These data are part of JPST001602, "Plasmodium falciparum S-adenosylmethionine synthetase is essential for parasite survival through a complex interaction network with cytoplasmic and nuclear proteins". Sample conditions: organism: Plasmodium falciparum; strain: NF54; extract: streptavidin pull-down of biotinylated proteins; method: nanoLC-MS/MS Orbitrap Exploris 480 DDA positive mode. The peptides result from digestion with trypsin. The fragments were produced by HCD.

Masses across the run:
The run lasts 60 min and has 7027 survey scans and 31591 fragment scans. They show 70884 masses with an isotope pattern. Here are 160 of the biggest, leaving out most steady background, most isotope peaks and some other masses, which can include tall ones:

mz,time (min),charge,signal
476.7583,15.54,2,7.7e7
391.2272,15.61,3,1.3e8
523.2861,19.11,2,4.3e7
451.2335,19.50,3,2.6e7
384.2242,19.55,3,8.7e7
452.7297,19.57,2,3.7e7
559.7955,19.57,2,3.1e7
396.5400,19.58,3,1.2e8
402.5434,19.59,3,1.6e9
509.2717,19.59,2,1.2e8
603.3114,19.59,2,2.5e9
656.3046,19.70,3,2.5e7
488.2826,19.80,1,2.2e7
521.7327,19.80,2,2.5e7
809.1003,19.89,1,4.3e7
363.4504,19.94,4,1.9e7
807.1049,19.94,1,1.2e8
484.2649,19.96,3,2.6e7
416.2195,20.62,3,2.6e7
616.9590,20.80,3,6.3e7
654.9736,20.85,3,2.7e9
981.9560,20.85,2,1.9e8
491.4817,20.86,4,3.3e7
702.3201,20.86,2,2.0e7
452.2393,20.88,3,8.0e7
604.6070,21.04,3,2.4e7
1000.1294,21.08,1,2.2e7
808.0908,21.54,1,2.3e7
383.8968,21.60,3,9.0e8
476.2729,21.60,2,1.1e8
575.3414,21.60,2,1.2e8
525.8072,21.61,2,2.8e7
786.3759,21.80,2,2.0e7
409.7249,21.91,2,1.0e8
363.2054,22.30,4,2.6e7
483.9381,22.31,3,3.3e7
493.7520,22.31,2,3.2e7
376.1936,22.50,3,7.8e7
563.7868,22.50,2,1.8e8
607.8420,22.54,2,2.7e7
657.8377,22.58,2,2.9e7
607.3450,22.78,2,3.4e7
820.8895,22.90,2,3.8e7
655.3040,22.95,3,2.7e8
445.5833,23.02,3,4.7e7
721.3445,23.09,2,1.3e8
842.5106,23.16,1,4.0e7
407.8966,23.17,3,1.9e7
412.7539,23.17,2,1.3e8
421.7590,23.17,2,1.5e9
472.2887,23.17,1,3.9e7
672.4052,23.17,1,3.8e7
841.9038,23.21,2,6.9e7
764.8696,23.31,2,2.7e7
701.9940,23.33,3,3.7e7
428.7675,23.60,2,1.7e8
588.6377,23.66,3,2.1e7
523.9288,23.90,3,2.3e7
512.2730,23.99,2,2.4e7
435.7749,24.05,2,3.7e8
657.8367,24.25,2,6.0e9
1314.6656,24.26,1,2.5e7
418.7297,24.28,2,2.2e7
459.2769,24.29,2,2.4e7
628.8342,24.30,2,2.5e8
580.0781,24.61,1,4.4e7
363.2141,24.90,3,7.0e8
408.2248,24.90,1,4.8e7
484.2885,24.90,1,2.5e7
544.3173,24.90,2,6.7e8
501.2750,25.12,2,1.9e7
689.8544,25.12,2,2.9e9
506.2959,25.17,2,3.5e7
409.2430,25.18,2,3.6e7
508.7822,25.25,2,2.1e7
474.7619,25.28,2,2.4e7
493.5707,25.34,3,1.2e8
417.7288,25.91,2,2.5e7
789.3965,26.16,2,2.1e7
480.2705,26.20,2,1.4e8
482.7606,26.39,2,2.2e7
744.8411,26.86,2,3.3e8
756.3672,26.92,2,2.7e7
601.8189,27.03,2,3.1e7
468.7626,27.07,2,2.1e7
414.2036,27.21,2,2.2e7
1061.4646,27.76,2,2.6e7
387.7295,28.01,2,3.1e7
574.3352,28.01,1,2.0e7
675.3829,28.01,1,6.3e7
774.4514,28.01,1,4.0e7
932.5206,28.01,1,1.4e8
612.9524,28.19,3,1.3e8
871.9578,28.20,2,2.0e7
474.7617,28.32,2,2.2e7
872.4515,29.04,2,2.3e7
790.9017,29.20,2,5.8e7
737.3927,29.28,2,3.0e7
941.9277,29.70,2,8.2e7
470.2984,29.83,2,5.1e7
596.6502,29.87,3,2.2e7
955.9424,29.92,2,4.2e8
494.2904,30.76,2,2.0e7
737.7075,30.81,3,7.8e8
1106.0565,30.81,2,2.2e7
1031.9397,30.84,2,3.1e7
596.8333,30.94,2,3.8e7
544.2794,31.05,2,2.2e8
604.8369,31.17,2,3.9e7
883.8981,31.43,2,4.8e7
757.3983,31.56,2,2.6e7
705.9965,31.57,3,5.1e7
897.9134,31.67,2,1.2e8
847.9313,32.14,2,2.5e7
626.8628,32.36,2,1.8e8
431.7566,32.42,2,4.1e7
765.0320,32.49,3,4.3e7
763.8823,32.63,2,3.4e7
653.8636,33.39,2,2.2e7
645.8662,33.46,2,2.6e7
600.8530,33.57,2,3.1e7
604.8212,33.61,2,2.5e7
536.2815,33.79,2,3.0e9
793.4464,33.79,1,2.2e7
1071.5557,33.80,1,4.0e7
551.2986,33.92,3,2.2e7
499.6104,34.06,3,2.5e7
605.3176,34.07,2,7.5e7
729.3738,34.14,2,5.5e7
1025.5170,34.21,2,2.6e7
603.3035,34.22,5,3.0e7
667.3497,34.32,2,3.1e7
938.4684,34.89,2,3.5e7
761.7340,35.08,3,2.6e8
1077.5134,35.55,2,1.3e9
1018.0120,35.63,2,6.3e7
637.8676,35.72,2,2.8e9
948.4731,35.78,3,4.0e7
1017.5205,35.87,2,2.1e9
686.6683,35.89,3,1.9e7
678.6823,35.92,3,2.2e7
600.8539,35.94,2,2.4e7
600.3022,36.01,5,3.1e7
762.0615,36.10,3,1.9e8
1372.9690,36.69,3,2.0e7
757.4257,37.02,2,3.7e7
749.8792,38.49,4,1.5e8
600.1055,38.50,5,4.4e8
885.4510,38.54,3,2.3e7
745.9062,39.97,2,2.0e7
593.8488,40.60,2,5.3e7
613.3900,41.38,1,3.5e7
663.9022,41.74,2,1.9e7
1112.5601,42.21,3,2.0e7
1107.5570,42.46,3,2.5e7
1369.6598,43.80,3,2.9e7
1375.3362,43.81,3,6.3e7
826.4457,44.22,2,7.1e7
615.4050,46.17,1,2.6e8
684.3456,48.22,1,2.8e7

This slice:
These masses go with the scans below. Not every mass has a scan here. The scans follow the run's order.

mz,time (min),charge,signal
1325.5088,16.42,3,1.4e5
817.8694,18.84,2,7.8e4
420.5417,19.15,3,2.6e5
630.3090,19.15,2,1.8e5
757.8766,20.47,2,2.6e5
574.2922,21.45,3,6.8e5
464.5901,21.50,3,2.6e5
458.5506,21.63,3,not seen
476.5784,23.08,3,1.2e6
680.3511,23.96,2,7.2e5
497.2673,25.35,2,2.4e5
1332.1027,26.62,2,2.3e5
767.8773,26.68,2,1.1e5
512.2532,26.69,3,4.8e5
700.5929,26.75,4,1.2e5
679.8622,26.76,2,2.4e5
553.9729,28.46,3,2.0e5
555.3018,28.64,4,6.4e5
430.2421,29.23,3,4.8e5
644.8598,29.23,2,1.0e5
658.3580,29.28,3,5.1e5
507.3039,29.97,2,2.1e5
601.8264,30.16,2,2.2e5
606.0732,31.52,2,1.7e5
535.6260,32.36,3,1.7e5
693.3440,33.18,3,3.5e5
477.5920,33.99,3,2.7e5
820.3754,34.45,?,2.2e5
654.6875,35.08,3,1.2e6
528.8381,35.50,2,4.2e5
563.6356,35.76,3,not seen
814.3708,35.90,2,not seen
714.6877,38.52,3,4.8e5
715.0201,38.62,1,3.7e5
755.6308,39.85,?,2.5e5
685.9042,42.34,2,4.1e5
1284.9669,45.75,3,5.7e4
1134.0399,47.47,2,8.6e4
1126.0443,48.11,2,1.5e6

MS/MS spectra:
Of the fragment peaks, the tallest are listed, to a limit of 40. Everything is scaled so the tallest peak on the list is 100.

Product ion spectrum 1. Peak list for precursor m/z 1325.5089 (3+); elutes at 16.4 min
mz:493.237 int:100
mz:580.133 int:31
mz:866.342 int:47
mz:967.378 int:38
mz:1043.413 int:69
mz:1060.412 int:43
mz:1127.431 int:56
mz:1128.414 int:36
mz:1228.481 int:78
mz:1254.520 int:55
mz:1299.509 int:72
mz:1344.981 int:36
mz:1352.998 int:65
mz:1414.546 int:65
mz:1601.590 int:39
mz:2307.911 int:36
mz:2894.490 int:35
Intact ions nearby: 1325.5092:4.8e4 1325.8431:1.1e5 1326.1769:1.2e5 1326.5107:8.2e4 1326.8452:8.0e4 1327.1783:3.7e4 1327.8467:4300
Rank 1: QEGDKC(cam)VENPNPTC(cam)NENNGGC(cam)DADATC(cam)TEEDSGSSR
Match confidence: 60%
Labelled peaks: 493.237 y5; 866.342 y8; 967.378 y9; 1127.431 y10; 1228.481 y11; 1299.509 y12; 1414.546 y13; 1043.413 b9-NH3; 1254.520 b11-NH3

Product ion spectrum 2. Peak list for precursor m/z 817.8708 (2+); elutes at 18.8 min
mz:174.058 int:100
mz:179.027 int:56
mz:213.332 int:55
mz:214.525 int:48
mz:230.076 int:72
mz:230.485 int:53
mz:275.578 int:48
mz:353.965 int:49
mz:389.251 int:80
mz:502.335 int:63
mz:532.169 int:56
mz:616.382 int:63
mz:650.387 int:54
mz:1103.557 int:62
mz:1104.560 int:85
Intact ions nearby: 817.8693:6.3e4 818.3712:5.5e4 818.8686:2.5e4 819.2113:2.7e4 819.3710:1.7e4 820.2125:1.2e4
Rank 1: (ac)-MDNEC(cam)NNVNINKK
Match confidence: 90%
Labelled peaks: 389.251 y3; 502.335 y4; 616.382 y5; 1103.557 y9; 174.058 b1; 532.169 b4; 230.076 internal DN; 1104.560 y9 M+1

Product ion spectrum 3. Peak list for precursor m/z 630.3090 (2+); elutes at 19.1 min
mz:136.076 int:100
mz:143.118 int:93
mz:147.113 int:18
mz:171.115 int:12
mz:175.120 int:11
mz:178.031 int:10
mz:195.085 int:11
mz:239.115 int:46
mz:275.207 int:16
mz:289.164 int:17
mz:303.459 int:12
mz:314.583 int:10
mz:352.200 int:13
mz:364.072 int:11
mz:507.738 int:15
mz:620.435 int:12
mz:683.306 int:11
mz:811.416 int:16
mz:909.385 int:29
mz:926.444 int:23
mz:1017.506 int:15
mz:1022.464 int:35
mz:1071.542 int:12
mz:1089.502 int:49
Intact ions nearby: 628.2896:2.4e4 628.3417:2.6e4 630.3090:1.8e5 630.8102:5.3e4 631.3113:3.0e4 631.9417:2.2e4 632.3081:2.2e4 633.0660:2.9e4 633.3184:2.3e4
Rank 1: GIYDNYC(cam)VKK
Match confidence: 99%
Labelled peaks: 147.113 y1; 275.207 y2; 811.416 y6; 926.444 y7; 1089.502 y8; 171.115 b2; 143.118 a2; 136.076 imm. Y

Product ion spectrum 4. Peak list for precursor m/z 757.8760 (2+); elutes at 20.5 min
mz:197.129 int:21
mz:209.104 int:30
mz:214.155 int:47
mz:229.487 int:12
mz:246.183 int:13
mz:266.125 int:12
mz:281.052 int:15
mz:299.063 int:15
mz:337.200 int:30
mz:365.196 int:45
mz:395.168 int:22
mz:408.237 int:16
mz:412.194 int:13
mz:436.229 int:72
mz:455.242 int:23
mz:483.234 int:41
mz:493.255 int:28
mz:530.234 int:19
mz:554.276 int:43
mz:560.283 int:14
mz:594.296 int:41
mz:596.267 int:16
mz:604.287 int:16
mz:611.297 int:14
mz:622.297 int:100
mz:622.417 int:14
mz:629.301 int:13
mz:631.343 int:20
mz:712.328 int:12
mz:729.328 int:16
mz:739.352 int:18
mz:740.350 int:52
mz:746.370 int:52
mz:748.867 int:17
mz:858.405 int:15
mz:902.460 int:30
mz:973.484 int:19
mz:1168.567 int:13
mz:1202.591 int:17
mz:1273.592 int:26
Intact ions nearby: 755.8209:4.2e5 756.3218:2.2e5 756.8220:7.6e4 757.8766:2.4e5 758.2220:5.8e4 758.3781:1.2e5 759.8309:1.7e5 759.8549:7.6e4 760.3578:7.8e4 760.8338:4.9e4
Rank 1: no confident match

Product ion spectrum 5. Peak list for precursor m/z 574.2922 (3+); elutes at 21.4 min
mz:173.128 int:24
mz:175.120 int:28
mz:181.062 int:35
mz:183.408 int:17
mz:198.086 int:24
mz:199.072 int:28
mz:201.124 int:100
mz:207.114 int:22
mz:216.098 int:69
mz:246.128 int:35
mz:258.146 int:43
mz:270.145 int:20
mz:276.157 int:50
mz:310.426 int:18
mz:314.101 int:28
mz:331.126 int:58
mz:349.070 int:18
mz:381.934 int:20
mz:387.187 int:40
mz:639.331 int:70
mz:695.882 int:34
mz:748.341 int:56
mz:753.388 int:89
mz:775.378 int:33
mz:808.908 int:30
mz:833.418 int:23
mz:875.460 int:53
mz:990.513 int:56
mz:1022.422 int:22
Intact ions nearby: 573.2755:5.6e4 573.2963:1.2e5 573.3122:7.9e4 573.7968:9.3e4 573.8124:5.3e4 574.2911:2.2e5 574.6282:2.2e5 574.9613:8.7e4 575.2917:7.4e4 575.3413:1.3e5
Rank 1: SQDLSSLSKEQIEEK
Match confidence: 90%
Labelled peaks: 276.157 y2; 775.378 y6; 990.513 y8; 639.331 y11++; 695.882 y12++; 753.388 y13++; 216.098 b2; 331.126 b3; 258.146 y2-H2O; 387.187 y3-H2O; 808.908 y14-NH3++; 198.086 b2-H2O; 199.072 b2-NH3; 314.101 b3-NH3; 173.128 internal LS-CO; 201.124 internal LS

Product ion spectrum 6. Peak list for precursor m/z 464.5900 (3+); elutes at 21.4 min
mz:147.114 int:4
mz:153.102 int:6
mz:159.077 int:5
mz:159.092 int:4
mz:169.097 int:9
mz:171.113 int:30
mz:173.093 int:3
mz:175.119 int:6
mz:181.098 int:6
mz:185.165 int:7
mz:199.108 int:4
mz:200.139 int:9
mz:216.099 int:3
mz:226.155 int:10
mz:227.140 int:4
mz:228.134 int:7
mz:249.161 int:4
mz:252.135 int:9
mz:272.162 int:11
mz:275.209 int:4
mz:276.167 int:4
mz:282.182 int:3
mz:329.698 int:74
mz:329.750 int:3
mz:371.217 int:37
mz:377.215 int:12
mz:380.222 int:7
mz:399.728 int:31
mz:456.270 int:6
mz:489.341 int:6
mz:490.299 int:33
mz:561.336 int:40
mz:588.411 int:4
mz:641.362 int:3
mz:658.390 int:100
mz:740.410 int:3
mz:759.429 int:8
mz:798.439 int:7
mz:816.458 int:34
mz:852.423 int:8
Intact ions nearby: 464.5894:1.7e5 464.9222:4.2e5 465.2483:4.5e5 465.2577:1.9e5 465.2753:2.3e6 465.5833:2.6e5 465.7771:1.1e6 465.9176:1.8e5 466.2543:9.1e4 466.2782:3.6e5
Rank 1: unknown

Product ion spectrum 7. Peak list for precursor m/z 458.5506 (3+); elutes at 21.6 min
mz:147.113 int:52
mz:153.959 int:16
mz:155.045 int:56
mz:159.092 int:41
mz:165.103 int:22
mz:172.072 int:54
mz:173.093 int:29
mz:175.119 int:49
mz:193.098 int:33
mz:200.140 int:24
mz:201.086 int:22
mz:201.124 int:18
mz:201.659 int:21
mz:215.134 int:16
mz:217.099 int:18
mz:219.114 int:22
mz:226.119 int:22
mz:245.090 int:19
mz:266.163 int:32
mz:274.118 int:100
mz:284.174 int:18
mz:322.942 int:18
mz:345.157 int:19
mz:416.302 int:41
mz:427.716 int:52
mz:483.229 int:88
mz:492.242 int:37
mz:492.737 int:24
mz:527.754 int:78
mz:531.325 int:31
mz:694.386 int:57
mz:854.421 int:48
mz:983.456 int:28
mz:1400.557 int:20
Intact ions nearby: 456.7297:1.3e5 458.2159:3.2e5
Rank 1: GNFAEC(cam)YDKIR with an M+1 precursor
Match confidence: 99%
Labelled peaks: 175.119 y1; 416.302 y3; 531.325 y4; 266.163 y4++; 694.386 y5; 854.421 y6; 427.716 y6++; 983.456 y7; 492.242 y7++; 527.754 y8++; 172.072 b2; 200.140 y3-NH3++; 483.229 y7-H2O++; 155.045 b2-NH3; 173.093 internal AE-CO; 201.086 internal AE; 219.114 internal FA

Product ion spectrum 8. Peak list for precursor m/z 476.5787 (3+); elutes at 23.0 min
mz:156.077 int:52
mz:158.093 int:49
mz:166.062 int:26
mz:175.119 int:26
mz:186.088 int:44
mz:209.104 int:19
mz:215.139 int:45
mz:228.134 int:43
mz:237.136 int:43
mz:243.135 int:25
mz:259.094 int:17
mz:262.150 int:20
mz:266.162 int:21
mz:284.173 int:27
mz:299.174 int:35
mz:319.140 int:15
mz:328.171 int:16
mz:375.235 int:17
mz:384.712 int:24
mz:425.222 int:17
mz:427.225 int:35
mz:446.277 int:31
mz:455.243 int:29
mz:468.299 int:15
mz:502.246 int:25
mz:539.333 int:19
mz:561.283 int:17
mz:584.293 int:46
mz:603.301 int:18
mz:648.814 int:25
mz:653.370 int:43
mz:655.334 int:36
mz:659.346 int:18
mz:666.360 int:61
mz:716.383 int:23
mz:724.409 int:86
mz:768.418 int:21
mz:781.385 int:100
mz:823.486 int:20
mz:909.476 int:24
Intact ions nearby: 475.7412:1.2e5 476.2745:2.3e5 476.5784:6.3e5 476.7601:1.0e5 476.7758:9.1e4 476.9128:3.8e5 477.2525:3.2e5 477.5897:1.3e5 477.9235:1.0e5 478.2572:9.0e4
Rank 1: IEEFKDGYALSR
Match confidence: 99%
Labelled peaks: 175.119 y1; 262.150 y2; 375.235 y3; 446.277 y4; 666.360 y6; 781.385 y7; 909.476 y8; 455.243 y8++; 243.135 b2; 158.093 y1-NH3; 584.293 y10-H2O++; 648.814 y11-H2O++; 215.139 a2

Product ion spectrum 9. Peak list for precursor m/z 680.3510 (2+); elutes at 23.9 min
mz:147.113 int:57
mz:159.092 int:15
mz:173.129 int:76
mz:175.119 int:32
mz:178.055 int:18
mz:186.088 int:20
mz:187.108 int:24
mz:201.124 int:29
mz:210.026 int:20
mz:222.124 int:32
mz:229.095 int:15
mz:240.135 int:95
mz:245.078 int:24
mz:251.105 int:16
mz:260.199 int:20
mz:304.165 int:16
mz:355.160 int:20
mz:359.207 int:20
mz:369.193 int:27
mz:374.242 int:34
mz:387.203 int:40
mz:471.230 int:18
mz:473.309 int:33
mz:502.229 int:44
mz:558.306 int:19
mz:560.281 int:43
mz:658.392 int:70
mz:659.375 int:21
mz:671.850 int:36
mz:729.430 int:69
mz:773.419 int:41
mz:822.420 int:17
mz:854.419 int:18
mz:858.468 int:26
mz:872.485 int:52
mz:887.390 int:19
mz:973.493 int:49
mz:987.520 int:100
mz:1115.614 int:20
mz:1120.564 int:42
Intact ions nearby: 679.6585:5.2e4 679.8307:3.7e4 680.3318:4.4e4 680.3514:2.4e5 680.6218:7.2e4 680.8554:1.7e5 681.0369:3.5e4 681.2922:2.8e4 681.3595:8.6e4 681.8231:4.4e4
Rank 1: (pyro)-QKFDEAGQVNLK
Match confidence: 99%
Labelled peaks: 147.113 y1; 260.199 y2; 374.242 y3; 473.309 y4; 658.392 y6; 729.430 y7; 858.468 y8; 973.493 y9; 1120.564 y10; 240.135 b2; 387.203 b3; 502.229 b4; 887.390 b8; 222.124 b2-H2O; 369.193 b3-H2O; 359.207 a3; 186.088 internal GQ; 245.078 internal DE

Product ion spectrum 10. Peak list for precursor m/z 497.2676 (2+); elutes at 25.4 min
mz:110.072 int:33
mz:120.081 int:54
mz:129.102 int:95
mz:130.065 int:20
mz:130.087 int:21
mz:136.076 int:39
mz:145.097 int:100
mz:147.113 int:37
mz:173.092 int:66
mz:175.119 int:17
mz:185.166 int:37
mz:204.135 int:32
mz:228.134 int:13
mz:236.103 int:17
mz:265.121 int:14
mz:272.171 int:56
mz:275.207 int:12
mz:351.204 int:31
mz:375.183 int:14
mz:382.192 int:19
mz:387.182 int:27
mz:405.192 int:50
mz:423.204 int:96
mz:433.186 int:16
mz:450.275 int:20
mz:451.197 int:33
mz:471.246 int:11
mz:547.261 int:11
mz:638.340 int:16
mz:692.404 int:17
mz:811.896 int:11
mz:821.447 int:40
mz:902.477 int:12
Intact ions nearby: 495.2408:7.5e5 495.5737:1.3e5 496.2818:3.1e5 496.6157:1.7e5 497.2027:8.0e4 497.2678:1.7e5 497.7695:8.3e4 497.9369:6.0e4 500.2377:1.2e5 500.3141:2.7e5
Rank 1: TAEEIVFGK
Match confidence: 99%
Labelled peaks: 147.113 y1; 204.135 y2; 351.204 y3; 450.275 y4; 692.404 y6; 821.447 y7; 173.092 b2; 129.102 y1-H2O; 130.087 y1-NH3; 145.097 a2; 471.246 internal EEIV; 120.081 imm. F

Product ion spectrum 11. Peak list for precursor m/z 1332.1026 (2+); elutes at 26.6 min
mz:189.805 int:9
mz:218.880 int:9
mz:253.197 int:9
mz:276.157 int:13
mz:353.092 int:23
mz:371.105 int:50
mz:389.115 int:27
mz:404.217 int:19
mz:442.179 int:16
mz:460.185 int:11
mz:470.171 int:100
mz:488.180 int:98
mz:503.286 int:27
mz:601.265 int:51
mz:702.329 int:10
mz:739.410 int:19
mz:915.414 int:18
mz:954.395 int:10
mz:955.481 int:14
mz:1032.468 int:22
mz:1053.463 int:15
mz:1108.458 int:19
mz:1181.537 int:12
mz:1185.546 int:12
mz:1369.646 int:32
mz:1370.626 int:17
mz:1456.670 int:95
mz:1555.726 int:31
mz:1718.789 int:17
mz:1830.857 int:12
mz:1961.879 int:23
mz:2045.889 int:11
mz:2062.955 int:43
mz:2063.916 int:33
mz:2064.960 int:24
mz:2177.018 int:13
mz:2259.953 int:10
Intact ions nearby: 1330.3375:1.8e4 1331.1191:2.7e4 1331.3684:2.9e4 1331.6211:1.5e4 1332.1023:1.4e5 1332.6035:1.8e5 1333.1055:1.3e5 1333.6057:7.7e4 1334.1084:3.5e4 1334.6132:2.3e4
Rank 1: C(pyrocam)GSTVITDQYVSGQDNSEHVVQEK
Match confidence: 70%
Labelled peaks: 276.157 y2; 404.217 y3; 503.286 y4; 739.410 y6; 955.481 y8; 1369.646 y12; 1456.670 y13; 1555.726 y14; 1718.789 y15; 1961.879 y17; 2062.955 y18; 389.115 b4; 488.180 b5; 601.265 b6; 1108.458 b10; 2259.953 b21; 915.414 y16-NH3++; 2045.889 y18-NH3; 371.105 b4-H2O; 470.171 b5-H2O; 460.185 a5

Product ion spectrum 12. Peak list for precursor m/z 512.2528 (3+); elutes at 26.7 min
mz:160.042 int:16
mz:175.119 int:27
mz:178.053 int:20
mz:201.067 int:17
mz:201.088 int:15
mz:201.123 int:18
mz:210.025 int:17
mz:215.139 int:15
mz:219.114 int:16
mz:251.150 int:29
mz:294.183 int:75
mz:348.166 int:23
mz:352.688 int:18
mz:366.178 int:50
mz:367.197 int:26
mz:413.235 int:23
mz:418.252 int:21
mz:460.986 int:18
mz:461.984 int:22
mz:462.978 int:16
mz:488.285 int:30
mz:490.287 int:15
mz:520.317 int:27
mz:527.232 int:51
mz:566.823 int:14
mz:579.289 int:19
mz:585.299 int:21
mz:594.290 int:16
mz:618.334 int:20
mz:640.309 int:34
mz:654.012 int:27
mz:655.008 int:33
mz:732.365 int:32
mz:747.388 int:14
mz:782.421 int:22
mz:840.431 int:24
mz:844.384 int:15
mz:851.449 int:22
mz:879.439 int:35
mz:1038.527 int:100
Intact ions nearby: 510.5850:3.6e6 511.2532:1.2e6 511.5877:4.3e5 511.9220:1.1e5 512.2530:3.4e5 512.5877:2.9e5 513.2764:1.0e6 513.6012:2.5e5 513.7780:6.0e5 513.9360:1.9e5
Rank 1: MDIHPTTVIC(cam)GYK
Match confidence: 90%
Labelled peaks: 367.197 y3; 527.232 y4; 640.309 y5; 840.431 y7; 1038.527 y9; 348.166 b6++; 579.289 y10-H2O++; 366.178 internal DIH

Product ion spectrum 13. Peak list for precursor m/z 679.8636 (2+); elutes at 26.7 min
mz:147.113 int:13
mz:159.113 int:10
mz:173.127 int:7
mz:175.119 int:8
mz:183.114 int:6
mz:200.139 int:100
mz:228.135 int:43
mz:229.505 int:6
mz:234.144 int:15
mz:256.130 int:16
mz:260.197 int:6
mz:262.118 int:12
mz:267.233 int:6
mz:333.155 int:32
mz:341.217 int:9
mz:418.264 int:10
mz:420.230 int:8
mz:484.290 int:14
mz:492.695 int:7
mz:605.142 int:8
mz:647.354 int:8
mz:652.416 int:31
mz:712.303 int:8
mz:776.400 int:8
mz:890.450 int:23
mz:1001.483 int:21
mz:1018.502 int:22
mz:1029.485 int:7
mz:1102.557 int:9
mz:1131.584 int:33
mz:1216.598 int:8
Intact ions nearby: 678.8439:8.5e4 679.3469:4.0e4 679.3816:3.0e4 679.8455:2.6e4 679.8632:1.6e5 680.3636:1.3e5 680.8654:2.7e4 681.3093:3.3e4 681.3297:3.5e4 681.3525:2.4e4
Rank 1: NIIQNENLC(cam)IK
Match confidence: 99%
Labelled peaks: 147.113 y1; 260.197 y2; 420.230 y3; 647.354 y5; 776.400 y6; 890.450 y7; 1018.502 y8; 1131.584 y9; 228.135 b2; 341.217 b3; 1001.483 y8-NH3; 200.139 a2

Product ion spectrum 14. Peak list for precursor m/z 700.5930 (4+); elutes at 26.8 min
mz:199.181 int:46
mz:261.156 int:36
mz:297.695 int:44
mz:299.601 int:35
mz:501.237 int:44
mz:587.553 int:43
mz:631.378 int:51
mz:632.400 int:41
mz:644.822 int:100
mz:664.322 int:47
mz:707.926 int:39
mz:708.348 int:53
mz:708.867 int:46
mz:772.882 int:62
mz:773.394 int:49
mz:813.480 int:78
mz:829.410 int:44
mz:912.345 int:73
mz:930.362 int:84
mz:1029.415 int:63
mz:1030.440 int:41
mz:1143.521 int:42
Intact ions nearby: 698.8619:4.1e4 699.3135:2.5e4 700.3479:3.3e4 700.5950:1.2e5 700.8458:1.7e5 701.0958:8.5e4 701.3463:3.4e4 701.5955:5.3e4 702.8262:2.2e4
Rank 1: EQYHDQEVLLEAQNNDEILKENK
Match confidence: 90%
Labelled peaks: 261.156 y2; 631.378 y5; 772.882 y13++; 930.362 b7; 1029.415 b8; 664.322 y11-NH3++; 912.345 b7-H2O

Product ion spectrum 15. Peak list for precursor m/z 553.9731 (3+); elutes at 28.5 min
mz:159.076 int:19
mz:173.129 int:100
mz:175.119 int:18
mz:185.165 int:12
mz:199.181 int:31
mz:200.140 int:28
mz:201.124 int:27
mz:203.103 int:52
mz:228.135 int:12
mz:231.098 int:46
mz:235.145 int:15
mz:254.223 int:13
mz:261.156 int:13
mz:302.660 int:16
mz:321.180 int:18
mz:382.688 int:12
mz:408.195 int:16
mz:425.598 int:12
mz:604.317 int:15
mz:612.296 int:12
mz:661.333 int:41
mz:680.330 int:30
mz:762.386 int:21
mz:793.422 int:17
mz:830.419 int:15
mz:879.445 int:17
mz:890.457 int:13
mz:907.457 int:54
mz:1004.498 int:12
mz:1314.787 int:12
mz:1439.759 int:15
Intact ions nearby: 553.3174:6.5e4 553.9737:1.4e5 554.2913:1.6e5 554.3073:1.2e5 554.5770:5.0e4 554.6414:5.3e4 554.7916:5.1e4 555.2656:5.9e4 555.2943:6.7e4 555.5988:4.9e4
Rank 1: TELAKLELTGPVC(cam)TK
Match confidence: 90%
Labelled peaks: 408.195 y3; 604.317 y5; 302.660 y5++; 661.333 y6; 762.386 y7; 1004.498 y9; 231.098 b2; 203.103 a2

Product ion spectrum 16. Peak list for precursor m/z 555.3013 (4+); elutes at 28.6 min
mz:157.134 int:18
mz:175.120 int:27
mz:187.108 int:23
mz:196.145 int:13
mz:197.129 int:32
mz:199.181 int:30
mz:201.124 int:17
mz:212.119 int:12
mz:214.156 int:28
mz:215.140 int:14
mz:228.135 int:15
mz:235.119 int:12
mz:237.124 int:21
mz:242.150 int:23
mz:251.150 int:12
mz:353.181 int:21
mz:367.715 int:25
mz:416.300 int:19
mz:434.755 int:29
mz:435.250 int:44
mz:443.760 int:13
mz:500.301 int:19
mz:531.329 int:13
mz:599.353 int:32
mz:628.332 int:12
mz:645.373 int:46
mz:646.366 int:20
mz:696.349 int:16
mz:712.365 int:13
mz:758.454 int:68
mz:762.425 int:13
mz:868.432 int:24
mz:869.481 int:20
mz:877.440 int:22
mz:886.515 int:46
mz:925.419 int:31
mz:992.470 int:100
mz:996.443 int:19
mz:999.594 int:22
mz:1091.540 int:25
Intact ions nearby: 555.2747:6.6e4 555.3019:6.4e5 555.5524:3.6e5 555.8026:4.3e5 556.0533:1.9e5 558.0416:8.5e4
Rank 1: IIRDTYDDVQIQINDLKR
Match confidence: 99%
Labelled peaks: 175.120 y1; 416.300 y3; 531.329 y4; 645.373 y5; 758.454 y6; 886.515 y7; 443.760 y7++; 999.594 y8; 500.301 y8++; 599.353 b5; 762.425 b6; 877.440 b7; 992.470 b8; 1091.540 b9; 869.481 y7-NH3; 434.755 y7-H2O++; 435.250 y7-NH3++; 199.181 a2; 214.156 internal QI-CO; 228.135 internal VQ; 242.150 internal QI

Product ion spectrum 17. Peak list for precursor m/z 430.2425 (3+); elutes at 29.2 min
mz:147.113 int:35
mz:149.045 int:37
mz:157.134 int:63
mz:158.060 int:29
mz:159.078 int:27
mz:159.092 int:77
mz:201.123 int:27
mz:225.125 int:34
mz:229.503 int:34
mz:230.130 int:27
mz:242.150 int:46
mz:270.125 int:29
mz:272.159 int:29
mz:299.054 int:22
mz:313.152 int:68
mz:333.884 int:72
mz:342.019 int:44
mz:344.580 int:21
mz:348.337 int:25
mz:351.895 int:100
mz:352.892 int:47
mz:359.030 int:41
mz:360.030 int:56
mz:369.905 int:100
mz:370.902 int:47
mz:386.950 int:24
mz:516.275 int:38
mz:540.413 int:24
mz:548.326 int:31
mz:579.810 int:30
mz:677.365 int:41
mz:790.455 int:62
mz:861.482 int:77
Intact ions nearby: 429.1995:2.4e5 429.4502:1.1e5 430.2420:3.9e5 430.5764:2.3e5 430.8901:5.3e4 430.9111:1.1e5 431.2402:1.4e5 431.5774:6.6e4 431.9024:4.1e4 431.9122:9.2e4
Rank 1: LQWALEC(cam)LKK
Match confidence: 99%
Labelled peaks: 147.113 y1; 548.326 y4; 677.365 y5; 790.455 y6; 861.482 y7; 242.150 b2; 579.810 y9-NH3++; 225.125 b2-NH3; 159.092 imm. W

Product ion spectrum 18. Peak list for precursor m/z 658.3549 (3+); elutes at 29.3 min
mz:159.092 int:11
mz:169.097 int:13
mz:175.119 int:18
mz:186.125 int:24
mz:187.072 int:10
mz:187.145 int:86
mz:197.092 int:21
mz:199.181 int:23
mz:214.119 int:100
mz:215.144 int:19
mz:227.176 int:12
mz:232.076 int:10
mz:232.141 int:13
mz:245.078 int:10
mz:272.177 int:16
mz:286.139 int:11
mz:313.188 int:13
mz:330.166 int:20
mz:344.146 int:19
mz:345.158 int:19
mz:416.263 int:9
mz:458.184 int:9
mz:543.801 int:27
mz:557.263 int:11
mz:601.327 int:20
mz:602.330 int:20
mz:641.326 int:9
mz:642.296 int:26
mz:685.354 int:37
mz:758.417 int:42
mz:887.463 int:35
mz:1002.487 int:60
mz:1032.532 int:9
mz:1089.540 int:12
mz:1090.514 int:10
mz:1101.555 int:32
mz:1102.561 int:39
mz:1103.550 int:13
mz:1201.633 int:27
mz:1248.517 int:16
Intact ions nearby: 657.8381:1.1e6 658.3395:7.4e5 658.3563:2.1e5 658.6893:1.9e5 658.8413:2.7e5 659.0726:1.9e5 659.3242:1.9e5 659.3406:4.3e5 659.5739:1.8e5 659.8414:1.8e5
Rank 1: TITLDVEPSDTIENVKAK
Match confidence: 60%
Labelled peaks: 1201.633 y11; 601.327 y11++; 543.801 y10-H2O++; 187.145 a2
Probably mixed in: VNVDEVGGEALGR [z=2] - 175.119 y1; 214.119 b2; 232.141 y2; 313.188 b3; 416.263 y4; 758.417 y8; 887.463 y9; 1002.487 y10; 1101.555 y11

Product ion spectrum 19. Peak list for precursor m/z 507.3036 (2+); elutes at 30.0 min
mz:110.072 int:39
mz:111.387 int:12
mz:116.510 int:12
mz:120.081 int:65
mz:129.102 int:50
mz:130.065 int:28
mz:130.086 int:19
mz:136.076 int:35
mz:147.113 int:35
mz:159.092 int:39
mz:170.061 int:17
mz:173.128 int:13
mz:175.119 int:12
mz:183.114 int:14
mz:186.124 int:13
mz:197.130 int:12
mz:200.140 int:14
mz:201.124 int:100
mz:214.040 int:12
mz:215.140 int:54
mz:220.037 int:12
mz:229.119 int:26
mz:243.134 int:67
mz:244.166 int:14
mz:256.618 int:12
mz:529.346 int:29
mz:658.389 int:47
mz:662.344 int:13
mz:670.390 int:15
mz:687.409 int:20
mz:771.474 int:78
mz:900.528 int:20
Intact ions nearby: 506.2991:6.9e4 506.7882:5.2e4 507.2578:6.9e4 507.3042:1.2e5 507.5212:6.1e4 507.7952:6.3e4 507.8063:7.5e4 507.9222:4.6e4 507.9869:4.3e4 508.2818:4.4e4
Rank 1: unassigned

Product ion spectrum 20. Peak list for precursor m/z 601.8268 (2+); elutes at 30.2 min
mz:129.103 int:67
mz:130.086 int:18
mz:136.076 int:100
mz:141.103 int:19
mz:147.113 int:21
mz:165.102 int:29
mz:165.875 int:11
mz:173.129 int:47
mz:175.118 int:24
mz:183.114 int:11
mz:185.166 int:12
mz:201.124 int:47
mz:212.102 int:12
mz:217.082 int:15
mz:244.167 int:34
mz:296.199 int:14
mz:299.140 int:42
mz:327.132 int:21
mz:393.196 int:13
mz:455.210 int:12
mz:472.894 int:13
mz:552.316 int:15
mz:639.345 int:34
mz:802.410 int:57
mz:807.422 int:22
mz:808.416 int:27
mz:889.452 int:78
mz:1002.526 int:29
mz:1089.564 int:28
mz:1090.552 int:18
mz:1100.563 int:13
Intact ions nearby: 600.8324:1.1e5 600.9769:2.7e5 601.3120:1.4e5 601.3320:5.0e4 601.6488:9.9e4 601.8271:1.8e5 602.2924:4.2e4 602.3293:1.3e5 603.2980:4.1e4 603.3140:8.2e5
Rank 1: LSLSYSIYTR
Match confidence: 99%
Labelled peaks: 175.118 y1; 552.316 y4; 639.345 y5; 802.410 y6; 889.452 y7; 1002.526 y8; 1089.564 y9; 201.124 b2; 393.196 y6-NH3++; 183.114 b2-H2O; 296.199 b3-H2O; 173.129 a2; 136.076 imm. Y

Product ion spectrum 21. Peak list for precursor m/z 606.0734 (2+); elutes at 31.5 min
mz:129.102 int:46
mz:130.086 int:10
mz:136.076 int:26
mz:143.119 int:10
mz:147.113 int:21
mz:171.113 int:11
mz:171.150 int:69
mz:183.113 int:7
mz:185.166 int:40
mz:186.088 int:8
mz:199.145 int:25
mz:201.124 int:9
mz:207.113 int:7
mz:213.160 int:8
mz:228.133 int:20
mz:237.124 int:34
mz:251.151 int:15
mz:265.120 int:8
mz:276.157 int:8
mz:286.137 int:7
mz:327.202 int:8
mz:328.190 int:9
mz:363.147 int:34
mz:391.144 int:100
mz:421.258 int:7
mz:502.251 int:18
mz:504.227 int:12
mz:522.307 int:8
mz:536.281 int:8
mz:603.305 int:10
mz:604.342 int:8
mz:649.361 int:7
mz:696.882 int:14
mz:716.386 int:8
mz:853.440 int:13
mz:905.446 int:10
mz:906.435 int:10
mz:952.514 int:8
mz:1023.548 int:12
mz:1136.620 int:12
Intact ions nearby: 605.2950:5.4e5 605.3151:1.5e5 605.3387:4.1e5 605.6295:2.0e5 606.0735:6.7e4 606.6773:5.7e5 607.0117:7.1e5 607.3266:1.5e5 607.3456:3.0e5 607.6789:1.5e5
Rank 1: no confident match

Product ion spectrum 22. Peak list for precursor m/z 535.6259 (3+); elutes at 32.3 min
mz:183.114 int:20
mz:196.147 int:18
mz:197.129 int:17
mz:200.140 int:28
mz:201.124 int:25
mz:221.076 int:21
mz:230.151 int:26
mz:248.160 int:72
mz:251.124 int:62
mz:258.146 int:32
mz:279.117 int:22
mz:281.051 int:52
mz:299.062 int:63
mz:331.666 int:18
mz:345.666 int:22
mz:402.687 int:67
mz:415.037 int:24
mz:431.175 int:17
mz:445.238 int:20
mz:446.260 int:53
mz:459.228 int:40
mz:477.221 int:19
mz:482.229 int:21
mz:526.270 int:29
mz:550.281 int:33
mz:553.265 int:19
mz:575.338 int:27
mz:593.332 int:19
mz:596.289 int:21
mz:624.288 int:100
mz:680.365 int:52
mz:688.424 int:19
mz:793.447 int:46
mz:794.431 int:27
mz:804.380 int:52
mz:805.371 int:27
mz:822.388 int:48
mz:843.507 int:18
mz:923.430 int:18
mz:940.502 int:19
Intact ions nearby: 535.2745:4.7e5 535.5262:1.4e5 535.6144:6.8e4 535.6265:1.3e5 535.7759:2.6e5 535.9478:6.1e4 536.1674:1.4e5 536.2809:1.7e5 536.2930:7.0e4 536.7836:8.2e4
Rank 1: (pyro)-QLQEAHNLISVLEK
Match confidence: 90%
Labelled peaks: 575.338 y5; 688.424 y6; 482.229 b4; 553.265 b5; 345.666 b6++; 402.687 b7++; 459.228 b8++; 258.146 y2-H2O; 550.281 b10-H2O++; 197.129 a2

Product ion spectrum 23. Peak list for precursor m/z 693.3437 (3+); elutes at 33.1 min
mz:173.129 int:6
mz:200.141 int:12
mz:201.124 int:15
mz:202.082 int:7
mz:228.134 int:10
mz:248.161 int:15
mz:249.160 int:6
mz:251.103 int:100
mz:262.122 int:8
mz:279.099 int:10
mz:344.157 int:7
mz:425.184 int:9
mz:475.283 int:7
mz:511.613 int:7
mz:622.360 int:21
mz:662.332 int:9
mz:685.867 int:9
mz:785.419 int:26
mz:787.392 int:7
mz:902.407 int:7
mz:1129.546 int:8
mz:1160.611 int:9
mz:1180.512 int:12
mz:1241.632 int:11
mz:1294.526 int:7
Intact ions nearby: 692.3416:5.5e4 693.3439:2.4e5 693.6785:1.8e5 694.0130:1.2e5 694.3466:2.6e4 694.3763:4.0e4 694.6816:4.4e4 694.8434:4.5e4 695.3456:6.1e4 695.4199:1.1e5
Rank 1: DYNSTQKLDDIYFNITK
Match confidence: 90%
Labelled peaks: 248.161 y2; 475.283 y4; 622.360 y5; 785.419 y6; 1241.632 y10; 279.099 b2; 1180.512 b10; 251.103 a2; 200.141 internal NI-CO; 202.082 internal NS; 228.134 internal NI; 425.184 internal YFN

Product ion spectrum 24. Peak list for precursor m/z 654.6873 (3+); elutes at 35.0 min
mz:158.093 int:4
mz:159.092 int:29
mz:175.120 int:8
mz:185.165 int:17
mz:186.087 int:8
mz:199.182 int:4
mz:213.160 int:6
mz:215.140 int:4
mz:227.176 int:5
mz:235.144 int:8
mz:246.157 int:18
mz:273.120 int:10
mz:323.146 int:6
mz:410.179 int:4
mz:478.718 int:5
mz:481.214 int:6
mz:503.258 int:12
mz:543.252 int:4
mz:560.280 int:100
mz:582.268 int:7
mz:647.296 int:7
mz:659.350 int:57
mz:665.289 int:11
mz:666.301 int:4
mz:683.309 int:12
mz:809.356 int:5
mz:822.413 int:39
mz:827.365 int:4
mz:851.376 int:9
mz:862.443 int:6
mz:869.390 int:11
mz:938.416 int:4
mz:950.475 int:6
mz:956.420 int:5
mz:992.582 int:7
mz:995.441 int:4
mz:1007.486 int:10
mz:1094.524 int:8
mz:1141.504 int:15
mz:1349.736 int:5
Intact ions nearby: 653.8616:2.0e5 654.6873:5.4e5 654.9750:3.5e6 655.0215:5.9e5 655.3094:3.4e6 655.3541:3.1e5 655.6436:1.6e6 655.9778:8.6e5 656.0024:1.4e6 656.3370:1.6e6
Rank 1: VLEDGVDEIDLVINYKK
Match confidence: 60%
Labelled peaks: 992.582 y8; 1349.736 y11; 213.160 b2; 185.165 a2
Probably mixed in: NAHSATTWSGQYVGGAEAR [z=3] - 175.120 y1; 186.087 b2; 246.157 y2; 323.146 b3; 410.179 b4; 481.214 b5; 503.258 y5; 560.280 y6; 659.350 y7; 683.309 b7; 822.413 y8; 869.390 b8; 950.475 y9; 956.420 b9; 1007.486 y10; 1094.524 y11; 1141.504 b11

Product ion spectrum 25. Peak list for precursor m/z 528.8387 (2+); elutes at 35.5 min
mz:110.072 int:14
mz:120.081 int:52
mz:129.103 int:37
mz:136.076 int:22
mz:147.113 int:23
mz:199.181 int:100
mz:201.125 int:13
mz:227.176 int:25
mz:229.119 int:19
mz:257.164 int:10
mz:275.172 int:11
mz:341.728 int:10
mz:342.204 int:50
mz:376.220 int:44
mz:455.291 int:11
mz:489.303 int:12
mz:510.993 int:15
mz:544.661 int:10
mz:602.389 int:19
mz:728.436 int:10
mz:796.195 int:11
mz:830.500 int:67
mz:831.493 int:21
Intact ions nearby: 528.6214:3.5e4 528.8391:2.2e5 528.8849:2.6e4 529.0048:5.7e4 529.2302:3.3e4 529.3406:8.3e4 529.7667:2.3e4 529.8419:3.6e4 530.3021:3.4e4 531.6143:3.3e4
Rank 1: LLDLLITQK
Match confidence: 99%
Labelled peaks: 147.113 y1; 275.172 y2; 376.220 y3; 489.303 y4; 602.389 y5; 830.500 y7; 227.176 b2; 342.204 b3; 455.291 b4; 129.103 y1-H2O; 199.181 a2; 201.125 internal LD-CO; 229.119 internal LD

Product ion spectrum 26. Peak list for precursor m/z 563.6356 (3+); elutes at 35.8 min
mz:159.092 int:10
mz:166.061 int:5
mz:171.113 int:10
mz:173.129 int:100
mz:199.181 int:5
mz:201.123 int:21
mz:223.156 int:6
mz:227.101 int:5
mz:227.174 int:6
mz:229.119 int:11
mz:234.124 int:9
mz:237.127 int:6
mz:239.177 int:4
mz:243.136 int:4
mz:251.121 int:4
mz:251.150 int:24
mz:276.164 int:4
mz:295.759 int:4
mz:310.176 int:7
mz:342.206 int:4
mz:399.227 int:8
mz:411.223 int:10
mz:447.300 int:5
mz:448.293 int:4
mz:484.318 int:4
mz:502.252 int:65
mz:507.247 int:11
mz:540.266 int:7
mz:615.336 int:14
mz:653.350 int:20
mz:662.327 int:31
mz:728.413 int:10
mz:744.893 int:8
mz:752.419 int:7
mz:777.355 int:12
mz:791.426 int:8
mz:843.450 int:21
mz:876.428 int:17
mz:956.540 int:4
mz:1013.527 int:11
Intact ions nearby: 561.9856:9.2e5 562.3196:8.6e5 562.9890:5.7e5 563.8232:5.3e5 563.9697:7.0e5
Rank 1: SLEAFKNFVLETYK
Match confidence: 99%
Labelled peaks: 310.176 y2; 411.223 y3; 540.266 y4; 653.350 y5; 752.419 y6; 1013.527 y8; 744.893 y12++; 201.123 b2; 173.129 a2; 507.247 internal LETY
Probably mixed in: GLLDIIPEEK [z=2] - 171.113 b2; 399.227 b4; 502.252 y4; 615.336 y5; 728.413 y6; 843.450 y7

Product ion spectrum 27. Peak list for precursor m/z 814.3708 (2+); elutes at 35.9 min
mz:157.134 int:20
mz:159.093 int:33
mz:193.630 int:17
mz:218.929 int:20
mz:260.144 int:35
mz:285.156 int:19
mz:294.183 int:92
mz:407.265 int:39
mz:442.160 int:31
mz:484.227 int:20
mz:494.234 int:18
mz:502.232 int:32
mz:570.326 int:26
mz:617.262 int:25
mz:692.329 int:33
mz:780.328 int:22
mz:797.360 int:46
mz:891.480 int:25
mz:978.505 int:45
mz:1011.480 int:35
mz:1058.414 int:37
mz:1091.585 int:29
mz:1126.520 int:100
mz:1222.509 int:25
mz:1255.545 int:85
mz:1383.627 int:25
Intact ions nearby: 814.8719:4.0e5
Rank 1: (ac)-AMKEDYYDYLFK
Match confidence: 99%
Labelled peaks: 294.183 y2; 407.265 y3; 570.326 y4; 1011.480 y7; 1126.520 y8; 1255.545 y9; 1383.627 y10; 692.329 y10++; 502.232 b4; 617.262 b5; 780.328 b6; 1058.414 b8; 484.227 b4-H2O; 260.144 internal MK; 442.160 internal DYY

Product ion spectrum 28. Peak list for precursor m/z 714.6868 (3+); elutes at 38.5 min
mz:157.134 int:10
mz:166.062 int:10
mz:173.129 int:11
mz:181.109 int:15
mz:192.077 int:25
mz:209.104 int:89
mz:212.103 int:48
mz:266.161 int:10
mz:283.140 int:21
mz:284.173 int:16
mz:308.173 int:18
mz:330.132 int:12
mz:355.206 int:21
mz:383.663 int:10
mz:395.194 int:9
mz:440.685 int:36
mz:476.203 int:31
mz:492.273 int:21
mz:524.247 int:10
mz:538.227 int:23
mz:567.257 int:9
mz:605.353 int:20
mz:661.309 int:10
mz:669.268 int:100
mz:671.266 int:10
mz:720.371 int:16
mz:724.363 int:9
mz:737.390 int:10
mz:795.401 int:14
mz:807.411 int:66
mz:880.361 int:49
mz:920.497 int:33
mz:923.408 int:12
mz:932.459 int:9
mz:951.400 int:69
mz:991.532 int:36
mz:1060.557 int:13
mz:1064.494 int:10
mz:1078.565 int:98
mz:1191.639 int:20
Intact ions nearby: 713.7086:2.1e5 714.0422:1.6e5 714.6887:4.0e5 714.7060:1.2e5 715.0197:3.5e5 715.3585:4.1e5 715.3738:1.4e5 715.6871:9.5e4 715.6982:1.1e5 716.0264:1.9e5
Rank 1: AHVDDMPNALSALSDLHAHK
Match confidence: 99%
Labelled peaks: 284.173 y2; 355.206 y3; 492.273 y4; 605.353 y5; 720.371 y6; 807.411 y7; 920.497 y8; 991.532 y9; 1078.565 y10; 1191.639 y11; 737.390 y14++; 209.104 b2; 308.173 b3; 212.103 b4++; 538.227 b5; 669.268 b6; 383.663 b7++; 880.361 b8; 440.685 b8++; 951.400 b9; 476.203 b9++; 1064.494 b10; 266.161 y2-H2O; 1060.557 y10-H2O; 567.257 b11-H2O++; 181.109 a2; 923.408 a9; 283.140 internal PNA; 330.132 internal VDD

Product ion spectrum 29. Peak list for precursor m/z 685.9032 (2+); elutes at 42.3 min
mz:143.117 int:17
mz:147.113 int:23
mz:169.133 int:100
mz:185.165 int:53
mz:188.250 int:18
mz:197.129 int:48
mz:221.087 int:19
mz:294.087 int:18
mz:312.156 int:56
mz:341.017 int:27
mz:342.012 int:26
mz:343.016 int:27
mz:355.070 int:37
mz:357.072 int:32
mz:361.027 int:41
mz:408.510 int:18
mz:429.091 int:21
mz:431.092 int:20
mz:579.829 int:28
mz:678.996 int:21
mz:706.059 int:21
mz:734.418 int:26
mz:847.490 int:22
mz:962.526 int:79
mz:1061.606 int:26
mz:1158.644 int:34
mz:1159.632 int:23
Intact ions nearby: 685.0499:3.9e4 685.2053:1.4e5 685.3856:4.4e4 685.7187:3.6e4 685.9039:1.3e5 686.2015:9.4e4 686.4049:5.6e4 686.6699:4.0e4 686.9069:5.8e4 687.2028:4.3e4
Rank 1: IVPVDITLELMK
Match confidence: 99%
Labelled peaks: 147.113 y1; 734.418 y6; 847.490 y7; 962.526 y8; 1061.606 y9; 1158.644 y10; 579.829 y10++; 185.165 a2; 312.156 internal PVD

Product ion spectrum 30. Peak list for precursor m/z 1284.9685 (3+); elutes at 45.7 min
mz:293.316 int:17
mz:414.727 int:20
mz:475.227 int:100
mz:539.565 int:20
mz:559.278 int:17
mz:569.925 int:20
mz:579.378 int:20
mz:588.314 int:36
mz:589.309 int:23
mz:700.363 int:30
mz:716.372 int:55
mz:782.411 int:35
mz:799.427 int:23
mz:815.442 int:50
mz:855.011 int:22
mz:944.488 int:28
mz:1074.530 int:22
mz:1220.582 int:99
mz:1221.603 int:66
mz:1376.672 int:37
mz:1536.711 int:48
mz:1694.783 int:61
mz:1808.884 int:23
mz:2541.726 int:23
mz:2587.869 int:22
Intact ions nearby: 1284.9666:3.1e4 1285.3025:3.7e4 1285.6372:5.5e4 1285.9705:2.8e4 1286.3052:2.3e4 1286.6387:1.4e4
Rank 1: TANATGALVQTSLFNLNDDVLGTC(cam)GVFEEVQIGNER
Match confidence: 90%
Labelled peaks: 475.227 y4; 588.314 y5; 716.372 y6; 815.442 y7; 944.488 y8; 1220.582 y10; 1376.672 y12; 1536.711 y13; 1694.783 y15; 700.363 b8; 799.427 b9; 782.411 b9-NH3

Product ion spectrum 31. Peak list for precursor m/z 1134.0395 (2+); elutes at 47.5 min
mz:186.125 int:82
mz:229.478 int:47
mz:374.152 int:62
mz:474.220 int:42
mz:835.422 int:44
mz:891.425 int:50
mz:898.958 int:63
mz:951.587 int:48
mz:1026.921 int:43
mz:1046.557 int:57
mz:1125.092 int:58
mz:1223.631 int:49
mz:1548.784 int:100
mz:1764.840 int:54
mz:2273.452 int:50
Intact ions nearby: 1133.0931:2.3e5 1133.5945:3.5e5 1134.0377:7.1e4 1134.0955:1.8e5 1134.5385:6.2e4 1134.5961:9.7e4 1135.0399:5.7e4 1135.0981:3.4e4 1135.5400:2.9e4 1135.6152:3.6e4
Rank 1: NVC(cam)EDTPLDIFLM(ox)LDNDVK
Match confidence: 60%
Labelled peaks: 1223.631 y10; 1548.784 y13; 1764.840 y15; 374.152 b3; 1046.557 y9-CH4SO; 186.125 a2

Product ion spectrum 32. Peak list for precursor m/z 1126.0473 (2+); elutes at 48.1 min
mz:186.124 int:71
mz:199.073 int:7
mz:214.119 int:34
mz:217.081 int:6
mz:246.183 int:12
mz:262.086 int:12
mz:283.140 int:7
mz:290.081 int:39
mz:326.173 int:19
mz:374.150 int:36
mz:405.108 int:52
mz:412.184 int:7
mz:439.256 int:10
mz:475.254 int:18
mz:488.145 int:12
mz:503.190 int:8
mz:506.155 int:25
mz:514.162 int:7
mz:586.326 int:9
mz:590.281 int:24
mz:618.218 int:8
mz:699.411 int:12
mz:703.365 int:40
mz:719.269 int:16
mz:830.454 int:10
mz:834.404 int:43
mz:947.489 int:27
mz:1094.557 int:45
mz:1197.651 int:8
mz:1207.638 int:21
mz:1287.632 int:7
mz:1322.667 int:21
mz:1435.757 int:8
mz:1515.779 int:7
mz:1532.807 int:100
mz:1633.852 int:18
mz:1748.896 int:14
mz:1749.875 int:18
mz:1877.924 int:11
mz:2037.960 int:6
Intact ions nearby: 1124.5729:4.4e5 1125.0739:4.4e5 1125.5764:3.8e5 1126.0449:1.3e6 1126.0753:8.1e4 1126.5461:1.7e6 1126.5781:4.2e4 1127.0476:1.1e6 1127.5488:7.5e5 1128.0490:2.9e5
Rank 1: NVC(cam)EDTPLDIFLMLDNDVK
Match confidence: 90%
Labelled peaks: 246.183 y2; 475.254 y4; 590.281 y5; 703.365 y6; 834.404 y7; 947.489 y8; 1094.557 y9; 1207.638 y10; 1322.667 y11; 1435.757 y12; 1532.807 y13; 1633.852 y14; 1748.896 y15; 1877.924 y16; 2037.960 y17; 214.119 b2; 374.150 b3; 503.190 b4; 618.218 b5; 719.269 b6; 1515.779 y13-NH3; 186.124 a2; 199.073 internal DT-H2O; 217.081 internal DT; 262.086 internal C(cam)E-CO; 290.081 internal C(cam)E; 326.173 internal PLD; 405.108 internal C(cam)ED; 439.256 internal PLDI; 506.155 internal C(cam)EDT; 586.326 internal PLDIF; 699.411 internal PLDIFL

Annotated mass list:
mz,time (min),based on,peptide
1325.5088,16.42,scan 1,QEGDKC(cam)VENPNPTC(cam)NENNGGC(cam)DADATC(cam)TEEDSGSSR (uncertain)
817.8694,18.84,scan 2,(ac)-MDNEC(cam)NNVNINKK
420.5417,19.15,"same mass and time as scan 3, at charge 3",GIYDNYC(cam)VKK
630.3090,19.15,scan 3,GIYDNYC(cam)VKK
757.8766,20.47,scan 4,unknown
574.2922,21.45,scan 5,SQDLSSLSKEQIEEK
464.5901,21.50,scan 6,unknown
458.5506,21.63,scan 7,GNFAEC(cam)YDKIR with an M+1 precursor
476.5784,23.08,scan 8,IEEFKDGYALSR
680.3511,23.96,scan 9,(pyro)-QKFDEAGQVNLK
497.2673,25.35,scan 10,TAEEIVFGK
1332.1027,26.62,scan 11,C(pyrocam)GSTVITDQYVSGQDNSEHVVQEK (uncertain)
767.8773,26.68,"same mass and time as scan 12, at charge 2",MDIHPTTVIC(cam)GYK
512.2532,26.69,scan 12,MDIHPTTVIC(cam)GYK
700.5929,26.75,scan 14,EQYHDQEVLLEAQNNDEILKENK
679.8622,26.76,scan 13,NIIQNENLC(cam)IK
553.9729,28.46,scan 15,TELAKLELTGPVC(cam)TK
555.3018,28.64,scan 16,IIRDTYDDVQIQINDLKR
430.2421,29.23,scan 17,LQWALEC(cam)LKK
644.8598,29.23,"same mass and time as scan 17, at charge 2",LQWALEC(cam)LKK
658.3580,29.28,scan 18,TITLDVEPSDTIENVKAK (uncertain)
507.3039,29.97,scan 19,unknown
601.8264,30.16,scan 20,LSLSYSIYTR
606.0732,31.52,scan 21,unknown
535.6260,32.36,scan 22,(pyro)-QLQEAHNLISVLEK
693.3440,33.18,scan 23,DYNSTQKLDDIYFNITK
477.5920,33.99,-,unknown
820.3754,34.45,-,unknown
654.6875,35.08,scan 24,VLEDGVDEIDLVINYKK (uncertain)
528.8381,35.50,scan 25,LLDLLITQK
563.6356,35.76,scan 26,SLEAFKNFVLETYK
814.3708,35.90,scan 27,(ac)-AMKEDYYDYLFK
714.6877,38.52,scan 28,AHVDDMPNALSALSDLHAHK
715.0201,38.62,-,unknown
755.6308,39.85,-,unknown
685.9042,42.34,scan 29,IVPVDITLELMK
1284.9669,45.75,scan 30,TANATGALVQTSLFNLNDDVLGTC(cam)GVFEEVQIGNER
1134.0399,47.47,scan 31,NVC(cam)EDTPLDIFLM(ox)LDNDVK (uncertain)
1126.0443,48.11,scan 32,NVC(cam)EDTPLDIFLMLDNDVK